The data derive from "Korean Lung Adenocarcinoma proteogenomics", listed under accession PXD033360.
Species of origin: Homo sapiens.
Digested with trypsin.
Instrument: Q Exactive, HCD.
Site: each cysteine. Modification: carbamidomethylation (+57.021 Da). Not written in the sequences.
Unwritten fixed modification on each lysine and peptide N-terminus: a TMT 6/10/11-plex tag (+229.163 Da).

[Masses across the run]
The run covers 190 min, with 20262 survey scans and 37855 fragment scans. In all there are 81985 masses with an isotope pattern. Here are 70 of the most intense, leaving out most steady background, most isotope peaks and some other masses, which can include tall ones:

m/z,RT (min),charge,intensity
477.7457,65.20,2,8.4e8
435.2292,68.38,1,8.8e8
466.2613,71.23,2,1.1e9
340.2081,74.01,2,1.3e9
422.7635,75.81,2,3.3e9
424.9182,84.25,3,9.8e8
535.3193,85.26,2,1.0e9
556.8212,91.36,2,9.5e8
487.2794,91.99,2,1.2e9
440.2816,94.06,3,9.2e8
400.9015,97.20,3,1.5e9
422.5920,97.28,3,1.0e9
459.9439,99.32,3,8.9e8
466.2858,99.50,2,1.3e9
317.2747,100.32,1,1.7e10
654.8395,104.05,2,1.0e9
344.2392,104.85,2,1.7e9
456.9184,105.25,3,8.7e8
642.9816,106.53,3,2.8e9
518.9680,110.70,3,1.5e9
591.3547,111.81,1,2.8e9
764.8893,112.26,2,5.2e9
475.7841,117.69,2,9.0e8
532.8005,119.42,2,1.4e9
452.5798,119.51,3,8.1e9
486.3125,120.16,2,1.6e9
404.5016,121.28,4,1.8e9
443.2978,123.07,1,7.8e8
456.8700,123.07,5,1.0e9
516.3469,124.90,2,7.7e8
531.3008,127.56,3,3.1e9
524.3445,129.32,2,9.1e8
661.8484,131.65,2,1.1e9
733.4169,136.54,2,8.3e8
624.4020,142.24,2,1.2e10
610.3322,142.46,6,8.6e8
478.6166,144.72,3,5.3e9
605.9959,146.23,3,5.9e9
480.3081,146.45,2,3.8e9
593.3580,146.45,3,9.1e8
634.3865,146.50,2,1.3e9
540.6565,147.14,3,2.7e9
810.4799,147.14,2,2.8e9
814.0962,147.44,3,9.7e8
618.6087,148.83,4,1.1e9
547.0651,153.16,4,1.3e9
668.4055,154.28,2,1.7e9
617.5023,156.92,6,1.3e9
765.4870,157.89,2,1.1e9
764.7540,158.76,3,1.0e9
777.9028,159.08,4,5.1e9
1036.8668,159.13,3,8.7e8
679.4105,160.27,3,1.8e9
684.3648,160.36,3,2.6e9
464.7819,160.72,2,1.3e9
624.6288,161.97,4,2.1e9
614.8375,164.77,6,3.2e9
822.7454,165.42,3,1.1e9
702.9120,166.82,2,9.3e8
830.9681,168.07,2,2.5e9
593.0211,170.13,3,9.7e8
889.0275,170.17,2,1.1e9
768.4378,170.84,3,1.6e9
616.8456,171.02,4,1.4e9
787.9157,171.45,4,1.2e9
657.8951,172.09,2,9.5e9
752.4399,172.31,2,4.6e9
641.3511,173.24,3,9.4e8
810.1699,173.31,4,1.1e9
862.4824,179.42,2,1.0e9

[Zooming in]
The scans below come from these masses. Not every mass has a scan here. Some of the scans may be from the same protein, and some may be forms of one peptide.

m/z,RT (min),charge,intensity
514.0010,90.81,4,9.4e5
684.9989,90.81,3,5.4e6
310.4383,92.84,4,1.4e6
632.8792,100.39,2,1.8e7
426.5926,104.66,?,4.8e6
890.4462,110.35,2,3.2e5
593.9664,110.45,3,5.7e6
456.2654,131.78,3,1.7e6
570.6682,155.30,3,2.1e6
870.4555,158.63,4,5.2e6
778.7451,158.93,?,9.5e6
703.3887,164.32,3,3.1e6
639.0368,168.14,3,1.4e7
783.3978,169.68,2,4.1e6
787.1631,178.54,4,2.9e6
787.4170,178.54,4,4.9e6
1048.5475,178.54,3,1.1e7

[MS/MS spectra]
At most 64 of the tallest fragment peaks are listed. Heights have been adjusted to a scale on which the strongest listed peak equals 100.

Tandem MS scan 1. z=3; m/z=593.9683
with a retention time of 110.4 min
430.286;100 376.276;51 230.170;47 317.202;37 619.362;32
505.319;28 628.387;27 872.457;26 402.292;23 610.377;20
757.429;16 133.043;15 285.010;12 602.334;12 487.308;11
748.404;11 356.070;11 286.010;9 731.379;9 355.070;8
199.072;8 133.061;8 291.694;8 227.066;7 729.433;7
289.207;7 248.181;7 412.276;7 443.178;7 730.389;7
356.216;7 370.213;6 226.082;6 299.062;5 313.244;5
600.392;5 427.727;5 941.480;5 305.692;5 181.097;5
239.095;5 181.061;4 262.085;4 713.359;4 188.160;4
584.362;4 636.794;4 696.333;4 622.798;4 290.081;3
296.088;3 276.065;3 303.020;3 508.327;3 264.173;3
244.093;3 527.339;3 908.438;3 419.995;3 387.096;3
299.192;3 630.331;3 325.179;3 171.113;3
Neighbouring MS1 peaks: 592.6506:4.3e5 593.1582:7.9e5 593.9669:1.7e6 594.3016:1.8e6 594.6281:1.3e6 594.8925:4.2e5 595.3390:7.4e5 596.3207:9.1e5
Candidates, best first:
#1 SLPTEDCENEK: 99%
From: Apolipoprotein F (APOF, Q13790)
Annotated peaks:
m/z 133.04: imm C(cam)
m/z 226.08: internal EN-18
m/z 230.17: intact tag
m/z 244.09: internal EN
m/z 262.09: internal CE-28
m/z 276.07: internal DC
m/z 289.21: a1
m/z 290.08: internal CE
m/z 317.20: b1
m/z 376.28: y1
m/z 402.29: a2
m/z 412.28: b2-18
m/z 430.29: b2
m/z 443.18: internal PTED
m/z 487.31: y2-18
m/z 505.32: y2
m/z 527.34: b3
m/z 600.39: a4
m/z 602.33: y3-17
m/z 610.38: b4-18
m/z 619.36: y3
m/z 628.39: b4
m/z 729.43: a5
m/z 730.39: y4-18
m/z 731.38: y4-17
m/z 748.40: y4
m/z 757.43: b5
m/z 872.46: b6
m/z 908.44: y5

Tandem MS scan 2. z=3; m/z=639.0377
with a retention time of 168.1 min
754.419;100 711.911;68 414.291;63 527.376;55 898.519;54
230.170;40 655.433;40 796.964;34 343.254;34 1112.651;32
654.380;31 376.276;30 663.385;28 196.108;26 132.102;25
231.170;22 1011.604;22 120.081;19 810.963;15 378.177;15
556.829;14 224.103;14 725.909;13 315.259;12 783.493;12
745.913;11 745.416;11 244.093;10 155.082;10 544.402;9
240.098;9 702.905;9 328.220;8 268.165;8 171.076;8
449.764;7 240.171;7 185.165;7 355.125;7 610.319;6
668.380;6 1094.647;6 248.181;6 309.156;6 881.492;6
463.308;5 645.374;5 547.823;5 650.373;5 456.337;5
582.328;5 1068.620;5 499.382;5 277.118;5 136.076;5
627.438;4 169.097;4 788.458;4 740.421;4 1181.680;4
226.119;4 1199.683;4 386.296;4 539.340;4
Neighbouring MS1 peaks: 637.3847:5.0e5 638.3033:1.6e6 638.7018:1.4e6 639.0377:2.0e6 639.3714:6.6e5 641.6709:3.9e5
Candidates, best first:
#1 LALQQDLTSMAP[Oxidation]GLVI: 60%
#2 LALQQDLTSM[Oxidation]APGLVI: 30%
From: Erlin-2 (ERLIN2, O94905)
Annotated peaks for the leading candidate:
m/z 132.10: y1
m/z 230.17: intact tag
m/z 231.17: y2
m/z 315.26: a1
m/z 343.25: b1
m/z 386.30: a2
m/z 414.29: b2
m/z 499.38: a3
m/z 527.38: b3
m/z 627.44: a4
m/z 655.43: b4
m/z 783.49: b5
m/z 881.49: b6-17
m/z 898.52: b6
m/z 1011.60: b7
m/z 1094.65: b8-18
m/z 1112.65: b8
m/z 1181.68: b9-18
m/z 1199.68: b9

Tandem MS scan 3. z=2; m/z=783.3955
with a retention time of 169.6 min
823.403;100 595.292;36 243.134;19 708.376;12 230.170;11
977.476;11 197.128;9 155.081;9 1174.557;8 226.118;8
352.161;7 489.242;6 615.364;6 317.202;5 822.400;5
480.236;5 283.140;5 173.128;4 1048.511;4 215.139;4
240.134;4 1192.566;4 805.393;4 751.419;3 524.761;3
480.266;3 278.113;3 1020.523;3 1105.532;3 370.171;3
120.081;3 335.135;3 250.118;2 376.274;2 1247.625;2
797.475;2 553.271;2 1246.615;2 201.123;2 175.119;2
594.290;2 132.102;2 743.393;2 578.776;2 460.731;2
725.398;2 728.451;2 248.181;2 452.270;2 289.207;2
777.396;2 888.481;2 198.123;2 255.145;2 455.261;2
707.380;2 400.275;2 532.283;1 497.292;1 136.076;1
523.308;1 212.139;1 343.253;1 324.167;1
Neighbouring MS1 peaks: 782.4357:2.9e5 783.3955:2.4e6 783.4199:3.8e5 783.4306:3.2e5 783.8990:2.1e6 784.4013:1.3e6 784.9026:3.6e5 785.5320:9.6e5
Candidates, best first:
#1 SYDLDPGAGSLEI: 99%
From: Apolipoprotein F (APOF, Q13790)
Annotated peaks:
m/z 132.10: y1
m/z 136.08: imm Y
m/z 155.08: internal PG
m/z 173.13: internal SL-28
m/z 201.12: internal SL
m/z 226.12: internal PGA
m/z 230.17: intact tag
m/z 243.13: y2-18
m/z 283.14: internal PGAG
m/z 289.21: a1
m/z 317.20: b1
m/z 370.17: internal PGAGS
m/z 452.27: a2
m/z 480.27: b2
m/z 595.29: b3
m/z 708.38: b4
m/z 743.39: y8
m/z 805.39: b5-18
m/z 823.40: b5
m/z 977.48: b7
m/z 1020.52: a8
m/z 1048.51: b8
m/z 1105.53: b9
m/z 1174.56: b10-18
m/z 1192.57: b10

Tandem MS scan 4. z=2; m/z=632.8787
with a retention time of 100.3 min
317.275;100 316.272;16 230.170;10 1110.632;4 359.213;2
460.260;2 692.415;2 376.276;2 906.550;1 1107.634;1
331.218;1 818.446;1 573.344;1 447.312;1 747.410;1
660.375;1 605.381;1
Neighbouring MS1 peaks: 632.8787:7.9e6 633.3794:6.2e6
Candidates, best first:
#1 ETLSSAAK: 90%
From: Echinoderm microtubule-associated protein-like 4 (EML4, Q9HC35)
Annotated peaks:
m/z 230.17: intact tag
m/z 331.22: a1
m/z 359.21: b1
m/z 376.28: y1
m/z 447.31: y2
m/z 460.26: b2
m/z 573.34: b3
m/z 605.38: y4
m/z 660.38: b4
m/z 692.42: y5
m/z 747.41: b5
m/z 818.45: b6
m/z 906.55: y7

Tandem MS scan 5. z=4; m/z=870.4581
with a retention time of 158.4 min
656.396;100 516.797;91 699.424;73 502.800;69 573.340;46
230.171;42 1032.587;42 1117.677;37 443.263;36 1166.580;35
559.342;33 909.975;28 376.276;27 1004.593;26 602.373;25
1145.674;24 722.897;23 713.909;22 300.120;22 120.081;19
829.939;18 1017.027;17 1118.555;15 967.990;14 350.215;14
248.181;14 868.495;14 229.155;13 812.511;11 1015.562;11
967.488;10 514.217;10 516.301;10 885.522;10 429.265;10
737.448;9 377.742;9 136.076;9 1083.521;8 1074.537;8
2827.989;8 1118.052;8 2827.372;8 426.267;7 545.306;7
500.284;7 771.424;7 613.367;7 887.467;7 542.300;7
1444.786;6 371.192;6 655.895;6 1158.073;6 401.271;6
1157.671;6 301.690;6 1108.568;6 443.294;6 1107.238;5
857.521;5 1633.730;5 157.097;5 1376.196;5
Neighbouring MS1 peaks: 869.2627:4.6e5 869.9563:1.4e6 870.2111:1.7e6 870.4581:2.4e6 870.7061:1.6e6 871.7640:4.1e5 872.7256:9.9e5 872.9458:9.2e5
Candidates, best first:
#1 GRPITMFIPSDVDNYDDIRTELPPEK via the M+2 peak: 99%
From: Echinoderm microtubule-associated protein-like 4 (EML4, Q9HC35)
Annotated peaks:
m/z 120.08: imm F
m/z 136.08: imm Y
m/z 230.17: intact tag
m/z 300.12: internal PSD
m/z 301.69: y3^2+
m/z 350.22: y4^2+
m/z 376.28: y1
m/z 377.74: b5^2+
m/z 426.27: b2-17
m/z 443.26: b6^2+
m/z 443.29: b2
m/z 500.28: internal IRTE
m/z 514.22: internal PSDVD
m/z 516.80: b7^2+
m/z 573.34: b8^2+
m/z 602.37: y3
m/z 656.40: y9^2+
m/z 699.42: y4
m/z 713.91: y10^2+
m/z 722.90: b11^2+
m/z 737.45: b5-17
m/z 771.42: y11^2+
m/z 812.51: y5
m/z 829.94: b13^2+
m/z 857.52: a6
m/z 868.50: b6-17
m/z 885.52: b6
m/z 909.98: y13^2+
m/z 967.49: y14^2+
m/z 967.99: y14^2+ iso1
m/z 1004.59: a7
m/z 1015.56: b7-17
m/z 1017.03: y15^2+
m/z 1032.59: b7
m/z 1074.54: y16^2+
m/z 1083.52: b17^2+
m/z 1117.68: a8
m/z 1118.05: y17^2+
m/z 1118.56: y17^2+ iso1
m/z 1145.67: b8
m/z 1158.07: y18-17^2+
m/z 1166.58: y18^2+
m/z 1444.79: b11

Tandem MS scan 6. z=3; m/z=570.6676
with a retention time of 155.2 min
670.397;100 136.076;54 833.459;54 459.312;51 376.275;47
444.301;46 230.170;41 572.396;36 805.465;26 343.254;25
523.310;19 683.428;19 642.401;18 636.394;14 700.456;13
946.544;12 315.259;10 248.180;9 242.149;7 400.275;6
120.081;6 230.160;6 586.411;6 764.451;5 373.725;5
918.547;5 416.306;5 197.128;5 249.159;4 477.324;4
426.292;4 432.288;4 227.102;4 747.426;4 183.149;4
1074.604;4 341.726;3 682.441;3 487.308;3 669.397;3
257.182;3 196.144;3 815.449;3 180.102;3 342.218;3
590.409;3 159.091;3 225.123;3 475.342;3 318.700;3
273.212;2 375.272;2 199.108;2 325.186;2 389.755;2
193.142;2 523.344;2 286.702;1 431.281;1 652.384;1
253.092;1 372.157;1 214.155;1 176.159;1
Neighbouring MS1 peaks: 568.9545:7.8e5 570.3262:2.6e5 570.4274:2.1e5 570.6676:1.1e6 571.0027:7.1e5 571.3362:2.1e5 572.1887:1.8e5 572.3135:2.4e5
Candidates, best first:
#1 LTPEYLQLM[Oxidation]K: 99%
From: Erlin-2 (ERLIN2, O94905)
Annotated peaks:
m/z 136.08: imm Y
m/z 199.11: internal TP
m/z 214.16: internal LQ-28
m/z 227.10: internal PE
m/z 230.17: intact tag
m/z 242.15: internal LQ
m/z 286.70: y3-64^2+
m/z 315.26: a1
m/z 318.70: y3^2+
m/z 343.25: b1
m/z 376.28: y1
m/z 416.31: a2
m/z 426.29: b2-18
m/z 444.30: b2
m/z 459.31: y2-64
m/z 523.31: y2
m/z 523.34: b3-18
m/z 572.40: y3-64
m/z 636.39: y3
m/z 642.40: a4
m/z 652.38: b4-18
m/z 670.40: b4
m/z 700.46: y4-64
m/z 747.43: y4-17
m/z 764.45: y4
m/z 805.47: a5
m/z 815.45: b5-18
m/z 833.46: b5
m/z 918.55: a6
m/z 946.54: b6
m/z 1074.60: b7

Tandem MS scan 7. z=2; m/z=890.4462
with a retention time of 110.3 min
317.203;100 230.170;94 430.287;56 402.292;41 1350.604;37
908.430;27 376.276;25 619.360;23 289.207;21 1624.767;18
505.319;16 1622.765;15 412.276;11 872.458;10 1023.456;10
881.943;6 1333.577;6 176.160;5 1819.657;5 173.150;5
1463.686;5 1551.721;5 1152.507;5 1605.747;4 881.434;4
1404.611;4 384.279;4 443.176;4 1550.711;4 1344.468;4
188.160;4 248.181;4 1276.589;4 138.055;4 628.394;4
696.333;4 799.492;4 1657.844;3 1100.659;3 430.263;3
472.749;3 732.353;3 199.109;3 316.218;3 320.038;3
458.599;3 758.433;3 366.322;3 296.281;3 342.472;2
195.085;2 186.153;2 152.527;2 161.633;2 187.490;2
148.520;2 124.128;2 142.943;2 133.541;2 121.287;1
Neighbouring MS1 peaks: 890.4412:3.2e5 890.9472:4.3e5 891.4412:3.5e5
The same neutral mass as scan 1, in a different charge state and at about the same time. The peaks in common include that scan's b1, b2, b4, b6, y1, y2, y3 and y5.
Candidates, best first:
#1 SLPTEDCENEK: 99%
From: Apolipoprotein F (APOF, Q13790)
Annotated peaks:
m/z 199.11: internal PT
m/z 230.17: intact tag
m/z 289.21: a1
m/z 317.20: b1
m/z 376.28: y1
m/z 402.29: a2
m/z 412.28: b2-18
m/z 430.29: b2
m/z 443.18: internal PTED
m/z 505.32: y2
m/z 619.36: y3
m/z 628.39: b4
m/z 732.35: y10^2+
m/z 872.46: b6
m/z 881.43: prec-18^2+
m/z 881.94: prec-17^2+
m/z 908.43: y5
m/z 1023.46: y6
m/z 1152.51: y7
m/z 1333.58: y9-17
m/z 1350.60: y9
m/z 1404.61: b10
m/z 1463.69: y10

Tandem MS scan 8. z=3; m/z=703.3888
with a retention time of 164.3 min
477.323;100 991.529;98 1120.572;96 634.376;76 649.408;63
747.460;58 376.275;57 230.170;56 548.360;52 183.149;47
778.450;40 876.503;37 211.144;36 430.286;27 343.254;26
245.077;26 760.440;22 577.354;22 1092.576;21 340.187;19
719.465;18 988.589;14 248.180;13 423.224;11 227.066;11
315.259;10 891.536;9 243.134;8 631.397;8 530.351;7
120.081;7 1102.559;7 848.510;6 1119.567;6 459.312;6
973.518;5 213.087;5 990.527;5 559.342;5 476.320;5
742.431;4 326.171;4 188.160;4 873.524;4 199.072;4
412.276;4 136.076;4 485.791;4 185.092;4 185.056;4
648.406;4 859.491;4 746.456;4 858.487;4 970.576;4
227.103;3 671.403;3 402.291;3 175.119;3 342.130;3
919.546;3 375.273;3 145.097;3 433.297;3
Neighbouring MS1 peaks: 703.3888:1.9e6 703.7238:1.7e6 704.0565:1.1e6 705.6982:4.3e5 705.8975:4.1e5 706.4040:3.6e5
Candidates, best first:
#1 LSFGLEDEPLETATK: 99%
From: Erlin-2 (ERLIN2, O94905)
Annotated peaks:
m/z 120.08: imm F
m/z 183.15: internal PL-28
m/z 211.14: internal PL
m/z 227.07: internal ED-18
m/z 227.10: internal EP
m/z 230.17: intact tag
m/z 243.13: internal LE
m/z 245.08: internal ED
m/z 315.26: a1
m/z 340.19: internal EPL
m/z 342.13: internal DEP
m/z 343.25: b1
m/z 376.28: y1
m/z 402.29: a2
m/z 412.28: b2-18
m/z 430.29: b2
m/z 459.31: y2-18
m/z 477.32: y2
m/z 485.79: y7-18^2+
m/z 530.35: y3-18
m/z 548.36: y3
m/z 559.34: b3-18
m/z 577.35: b3
m/z 631.40: y4-18
m/z 634.38: b4
m/z 649.41: y4
m/z 719.47: a5
m/z 747.46: b5
m/z 760.44: y5-18
m/z 778.45: y5
m/z 848.51: a6
m/z 858.49: b6-18
m/z 859.49: b6-18 iso1
m/z 873.52: y6-18
m/z 876.50: b6
m/z 891.54: y6
m/z 970.58: y7-18
m/z 973.52: b7-18
m/z 988.59: y7
m/z 991.53: b7
m/z 1092.58: a8
m/z 1102.56: b8-18
m/z 1120.57: b8

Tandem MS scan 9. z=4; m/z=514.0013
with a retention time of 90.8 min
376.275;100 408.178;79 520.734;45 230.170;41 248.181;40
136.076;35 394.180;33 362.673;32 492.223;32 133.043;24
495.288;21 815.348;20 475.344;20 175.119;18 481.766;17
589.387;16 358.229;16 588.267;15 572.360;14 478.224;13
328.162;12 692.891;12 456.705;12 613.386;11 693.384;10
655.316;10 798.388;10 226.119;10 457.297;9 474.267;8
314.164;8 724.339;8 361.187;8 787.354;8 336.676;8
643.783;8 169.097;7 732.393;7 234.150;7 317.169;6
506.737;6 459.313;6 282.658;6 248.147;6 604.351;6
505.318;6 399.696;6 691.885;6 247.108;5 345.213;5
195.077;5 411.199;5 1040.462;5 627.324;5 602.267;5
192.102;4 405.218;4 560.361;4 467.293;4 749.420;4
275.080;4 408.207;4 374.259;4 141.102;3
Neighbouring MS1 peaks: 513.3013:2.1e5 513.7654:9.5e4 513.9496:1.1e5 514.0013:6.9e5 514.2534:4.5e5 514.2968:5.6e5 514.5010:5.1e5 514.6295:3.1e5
Candidates, best first:
#1 QHCCPAGYTCNVK: 99%
From: Progranulin (GRN, P28799)
Annotated peaks:
m/z 133.04: imm C(cam)
m/z 136.08: imm Y
m/z 141.10: internal PA-28
m/z 169.10: internal PA
m/z 226.12: internal PAG
m/z 230.17: intact tag
m/z 248.15: b2^2+
m/z 275.08: internal CN
m/z 328.16: b3^2+
m/z 358.23: b1
m/z 376.28: y1
m/z 408.18: b4^2+
m/z 456.71: b5^2+
m/z 467.29: a2
m/z 475.34: y2
m/z 492.22: b6^2+
m/z 495.29: b2
m/z 520.73: b7^2+
m/z 572.36: y3-17
m/z 589.39: y3
m/z 602.27: b8^2+
m/z 627.32: a3
m/z 643.78: b9-18^2+
m/z 655.32: b3
m/z 732.39: y4-17
m/z 749.42: y4
m/z 787.35: a4
m/z 815.35: b4
m/z 1040.46: b7

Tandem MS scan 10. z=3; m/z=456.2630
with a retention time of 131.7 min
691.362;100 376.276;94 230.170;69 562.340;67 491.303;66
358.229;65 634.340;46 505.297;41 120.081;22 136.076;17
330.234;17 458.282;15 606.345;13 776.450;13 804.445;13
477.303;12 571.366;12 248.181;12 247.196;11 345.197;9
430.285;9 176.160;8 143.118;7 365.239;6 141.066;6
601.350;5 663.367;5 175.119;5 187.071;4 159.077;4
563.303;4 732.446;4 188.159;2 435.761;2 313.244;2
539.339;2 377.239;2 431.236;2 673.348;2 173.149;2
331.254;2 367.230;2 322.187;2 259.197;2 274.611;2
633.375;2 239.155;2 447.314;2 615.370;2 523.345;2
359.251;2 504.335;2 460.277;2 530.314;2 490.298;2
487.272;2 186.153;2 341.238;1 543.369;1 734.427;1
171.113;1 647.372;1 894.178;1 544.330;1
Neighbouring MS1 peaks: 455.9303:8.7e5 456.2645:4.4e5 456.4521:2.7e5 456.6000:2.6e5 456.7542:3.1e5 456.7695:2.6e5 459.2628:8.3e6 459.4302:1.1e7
Candidates, best first:
#1 QFEGLADK via the M+1 peak: 99%
From: Erlin-2 (ERLIN2, O94905)
Annotated peaks:
m/z 120.08: imm F
m/z 143.12: internal GL-28
m/z 159.08: internal EG-28
m/z 171.11: internal GL
m/z 187.07: internal EG
m/z 230.17: intact tag
m/z 330.23: a1
m/z 358.23: b1
m/z 359.25: y1-17
m/z 376.28: y1
m/z 477.30: a2
m/z 491.30: y2
m/z 505.30: b2
m/z 544.33: y3-18
m/z 562.34: y3
m/z 606.35: a3
m/z 634.34: b3
m/z 663.37: a4
m/z 673.35: b4-18
m/z 691.36: b4
m/z 732.45: y5
m/z 776.45: a5
m/z 804.45: b5

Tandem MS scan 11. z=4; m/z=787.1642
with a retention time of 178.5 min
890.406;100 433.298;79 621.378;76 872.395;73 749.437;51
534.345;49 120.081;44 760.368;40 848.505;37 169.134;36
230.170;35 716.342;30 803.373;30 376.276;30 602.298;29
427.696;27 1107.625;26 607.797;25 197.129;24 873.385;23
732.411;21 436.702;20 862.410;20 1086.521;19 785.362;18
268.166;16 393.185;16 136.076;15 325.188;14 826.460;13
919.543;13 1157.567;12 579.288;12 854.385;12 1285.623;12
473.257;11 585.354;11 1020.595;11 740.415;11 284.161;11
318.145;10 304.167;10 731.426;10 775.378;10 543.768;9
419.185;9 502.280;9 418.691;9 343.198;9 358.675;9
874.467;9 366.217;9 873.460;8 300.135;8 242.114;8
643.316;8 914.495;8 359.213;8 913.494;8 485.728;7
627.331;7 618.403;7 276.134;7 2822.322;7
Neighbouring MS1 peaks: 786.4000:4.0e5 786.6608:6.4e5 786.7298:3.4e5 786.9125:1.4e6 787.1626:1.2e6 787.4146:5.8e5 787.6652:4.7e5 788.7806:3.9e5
Candidates, best first:
#1 ENENSSPVAGAFGVFSTISTAVQSTGK via the M+2 peak: 99%
From: Protein FAM114A2 (FAM114A2, Q9NRY5)
Annotated peaks:
m/z 120.08: imm F
m/z 169.13: internal PV-28
m/z 197.13: internal PV
m/z 230.17: intact tag
m/z 268.17: internal PVA
m/z 276.13: internal GAF
m/z 284.16: internal SPV
m/z 304.17: internal FGV
m/z 325.19: internal PVAG
m/z 359.21: b1
m/z 366.22: y5-18^2+
m/z 376.28: y1
m/z 433.30: y2
m/z 473.26: b2
m/z 502.28: y8-17^2+
m/z 534.35: y3
m/z 602.30: b3
m/z 621.38: y4
m/z 716.34: b4
m/z 731.43: y5-18
m/z 732.41: y5-17
m/z 749.44: y5
m/z 775.38: a5
m/z 785.36: b5-18
m/z 803.37: b5
m/z 848.51: y6
m/z 862.41: a6
m/z 872.40: b6-18
m/z 873.39: b6-17
m/z 890.41: b6
m/z 919.54: y7
m/z 1020.60: y8
m/z 1086.52: b8
m/z 1107.63: y9
m/z 1157.57: b9
m/z 1285.62: b11

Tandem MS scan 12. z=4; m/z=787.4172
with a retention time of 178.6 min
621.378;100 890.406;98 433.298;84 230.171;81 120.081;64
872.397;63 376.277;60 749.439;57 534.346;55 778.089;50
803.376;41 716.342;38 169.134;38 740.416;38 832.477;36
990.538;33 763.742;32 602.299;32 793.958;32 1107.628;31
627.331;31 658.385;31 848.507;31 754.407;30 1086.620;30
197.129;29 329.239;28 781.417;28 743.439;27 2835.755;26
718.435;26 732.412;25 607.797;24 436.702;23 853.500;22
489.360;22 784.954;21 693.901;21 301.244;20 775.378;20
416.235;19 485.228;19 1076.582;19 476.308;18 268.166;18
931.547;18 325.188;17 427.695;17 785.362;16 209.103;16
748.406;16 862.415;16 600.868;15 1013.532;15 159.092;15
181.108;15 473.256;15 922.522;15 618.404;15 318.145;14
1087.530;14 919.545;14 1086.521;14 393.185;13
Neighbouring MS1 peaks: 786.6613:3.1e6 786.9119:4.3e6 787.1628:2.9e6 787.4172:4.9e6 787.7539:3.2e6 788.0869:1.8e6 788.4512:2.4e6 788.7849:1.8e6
Candidates, best first:
#1 ENENSSPVAGAFGVFSTISTAVQSTGK via the M+3 peak: 99%
From: Protein FAM114A2 (FAM114A2, Q9NRY5)
Annotated peaks:
m/z 120.08: imm F
m/z 169.13: internal PV-28
m/z 197.13: internal PV
m/z 230.17: intact tag
m/z 268.17: internal PVA
m/z 325.19: internal PVAG
m/z 376.28: y1
m/z 433.30: y2
m/z 473.26: b2
m/z 534.35: y3
m/z 602.30: b3
m/z 621.38: y4
m/z 716.34: b4
m/z 732.41: y5-17
m/z 749.44: y5
m/z 775.38: a5
m/z 785.36: b5-18
m/z 803.38: b5
m/z 848.51: y6
m/z 862.42: a6
m/z 872.40: b6-18
m/z 890.41: b6
m/z 919.55: y7
m/z 1086.52: b8
m/z 1087.53: b8 iso1
m/z 1107.63: y9

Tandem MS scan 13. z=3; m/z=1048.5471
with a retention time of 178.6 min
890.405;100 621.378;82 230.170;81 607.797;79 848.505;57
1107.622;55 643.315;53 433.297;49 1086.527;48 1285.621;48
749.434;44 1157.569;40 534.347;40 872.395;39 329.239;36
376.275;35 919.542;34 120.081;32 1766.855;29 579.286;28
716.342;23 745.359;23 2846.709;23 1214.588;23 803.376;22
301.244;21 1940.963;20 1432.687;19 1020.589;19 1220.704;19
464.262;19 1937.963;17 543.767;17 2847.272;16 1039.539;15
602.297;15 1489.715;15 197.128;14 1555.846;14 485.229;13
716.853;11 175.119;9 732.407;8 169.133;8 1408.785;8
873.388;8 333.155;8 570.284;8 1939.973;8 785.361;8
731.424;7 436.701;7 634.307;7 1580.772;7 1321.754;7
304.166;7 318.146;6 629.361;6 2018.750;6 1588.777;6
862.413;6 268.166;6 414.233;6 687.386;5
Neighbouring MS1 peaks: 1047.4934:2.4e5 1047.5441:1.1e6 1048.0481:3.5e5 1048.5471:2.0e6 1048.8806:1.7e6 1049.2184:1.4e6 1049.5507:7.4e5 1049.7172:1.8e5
Candidates, best first:
#1 ENENSSPVAGAFGVFSTISTAVQSTGK: 99%
From: Protein FAM114A2 (FAM114A2, Q9NRY5)
Annotated peaks:
m/z 120.08: imm F
m/z 169.13: internal PV-28
m/z 197.13: internal PV
m/z 230.17: intact tag
m/z 268.17: internal PVA
m/z 304.17: internal FGV
m/z 333.16: internal GAFG
m/z 376.28: y1
m/z 433.30: y2
m/z 534.35: y3
m/z 602.30: b3
m/z 621.38: y4
m/z 716.34: b4
m/z 731.42: y5-18
m/z 732.41: y5-17
m/z 749.43: y5
m/z 785.36: b5-18
m/z 803.38: b5
m/z 848.51: y6
m/z 862.41: a6
m/z 872.40: b6-18
m/z 873.39: b6-17
m/z 890.41: b6
m/z 919.54: y7
m/z 1020.59: y8
m/z 1086.53: b8
m/z 1107.62: y9
m/z 1157.57: b9
m/z 1214.59: b10
m/z 1220.70: y10
m/z 1285.62: b11
m/z 1321.75: y11
m/z 1408.79: y12
m/z 1432.69: b12
m/z 1489.72: b13
m/z 1555.85: y13
m/z 1588.78: b14

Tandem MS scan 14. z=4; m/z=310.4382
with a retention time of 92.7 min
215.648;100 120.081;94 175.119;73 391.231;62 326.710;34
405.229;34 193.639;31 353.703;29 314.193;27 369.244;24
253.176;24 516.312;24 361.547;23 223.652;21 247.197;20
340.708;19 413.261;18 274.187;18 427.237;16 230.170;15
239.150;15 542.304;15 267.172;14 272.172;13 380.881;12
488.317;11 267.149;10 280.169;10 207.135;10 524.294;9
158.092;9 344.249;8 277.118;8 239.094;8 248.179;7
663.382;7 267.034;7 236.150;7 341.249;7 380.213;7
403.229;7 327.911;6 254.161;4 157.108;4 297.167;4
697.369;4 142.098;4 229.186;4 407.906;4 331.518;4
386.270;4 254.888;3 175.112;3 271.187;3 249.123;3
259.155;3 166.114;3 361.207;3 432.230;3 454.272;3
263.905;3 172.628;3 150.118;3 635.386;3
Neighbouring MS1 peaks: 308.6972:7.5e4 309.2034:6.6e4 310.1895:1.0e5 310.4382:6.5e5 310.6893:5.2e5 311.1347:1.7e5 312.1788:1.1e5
Candidates, best first:
#1 RFFEVRR: 99%
From: Transmembrane emp24 domain-containing protein 2 (TMED2, Q15363)
Annotated peaks:
m/z 120.08: imm F
m/z 157.11: y1-18
m/z 158.09: y1-17
m/z 166.11: y2^2+
m/z 175.12: y1
m/z 193.64: b1^2+
m/z 207.14: y3-17^2+
m/z 215.65: y3^2+
m/z 230.17: intact tag
m/z 249.12: internal FE-28
m/z 267.17: b2^2+
m/z 277.12: internal FE
m/z 280.17: y4^2+
m/z 314.19: y2-17
m/z 340.71: b3^2+
m/z 353.70: y5^2+
m/z 386.27: b1
m/z 405.23: b4^2+
m/z 413.26: y3-17
m/z 427.24: y6^2+
m/z 516.31: b2-17
m/z 542.30: y4-17
m/z 663.38: b3-17

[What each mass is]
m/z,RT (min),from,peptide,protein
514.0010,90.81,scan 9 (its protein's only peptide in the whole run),QHCCPAGYTCNVK,GRN (rests on one peptide)
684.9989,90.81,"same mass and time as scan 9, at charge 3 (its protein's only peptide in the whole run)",QHCCPAGYTCNVK,GRN (rests on one peptide)
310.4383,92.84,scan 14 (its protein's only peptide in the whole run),RFFEVRR,TMED2 (rests on one peptide)
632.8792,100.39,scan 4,ETLSSAAK,EML4
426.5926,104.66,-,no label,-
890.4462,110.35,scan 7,SLPTEDCENEK,APOF
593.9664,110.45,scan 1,SLPTEDCENEK,APOF
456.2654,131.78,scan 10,QFEGLADK via the M+1 peak,ERLIN2
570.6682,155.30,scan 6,LTPEYLQLM[Oxidation]K,ERLIN2
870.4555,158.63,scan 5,GRPITMFIPSDVDNYDDIRTELPPEK via the M+2 peak,EML4
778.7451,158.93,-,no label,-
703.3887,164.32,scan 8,LSFGLEDEPLETATK,ERLIN2
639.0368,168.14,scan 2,LALQQDLTSMAP[Oxidation]GLVI (site uncertain),ERLIN2
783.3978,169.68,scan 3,SYDLDPGAGSLEI,APOF
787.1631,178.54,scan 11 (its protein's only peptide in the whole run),ENENSSPVAGAFGVFSTISTAVQSTGK via the M+2 peak,FAM114A2 (rests on one peptide)
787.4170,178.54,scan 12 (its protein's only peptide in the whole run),ENENSSPVAGAFGVFSTISTAVQSTGK via the M+3 peak,FAM114A2 (rests on one peptide)
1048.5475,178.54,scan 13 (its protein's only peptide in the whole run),ENENSSPVAGAFGVFSTISTAVQSTGK,FAM114A2 (rests on one peptide)

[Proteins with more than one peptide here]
- Scans 1, 3 and 7: 2 peptides of Apolipoprotein F (APOF, Q13790). These scans cover residues 165-175 and 314-326 of its 326 residues.
- Scans 2, 6, 8 and 10: 4 peptides of Erlin-2 (ERLIN2, O94905). These scans cover residues 150-165, 276-285 and 315-337 of its 339 residues.
- Scans 4 and 5: 2 peptides of Echinoderm microtubule-associated protein-like 4 (EML4, Q9HC35). These scans cover residues 105-112 and 233-258 of its 981 residues.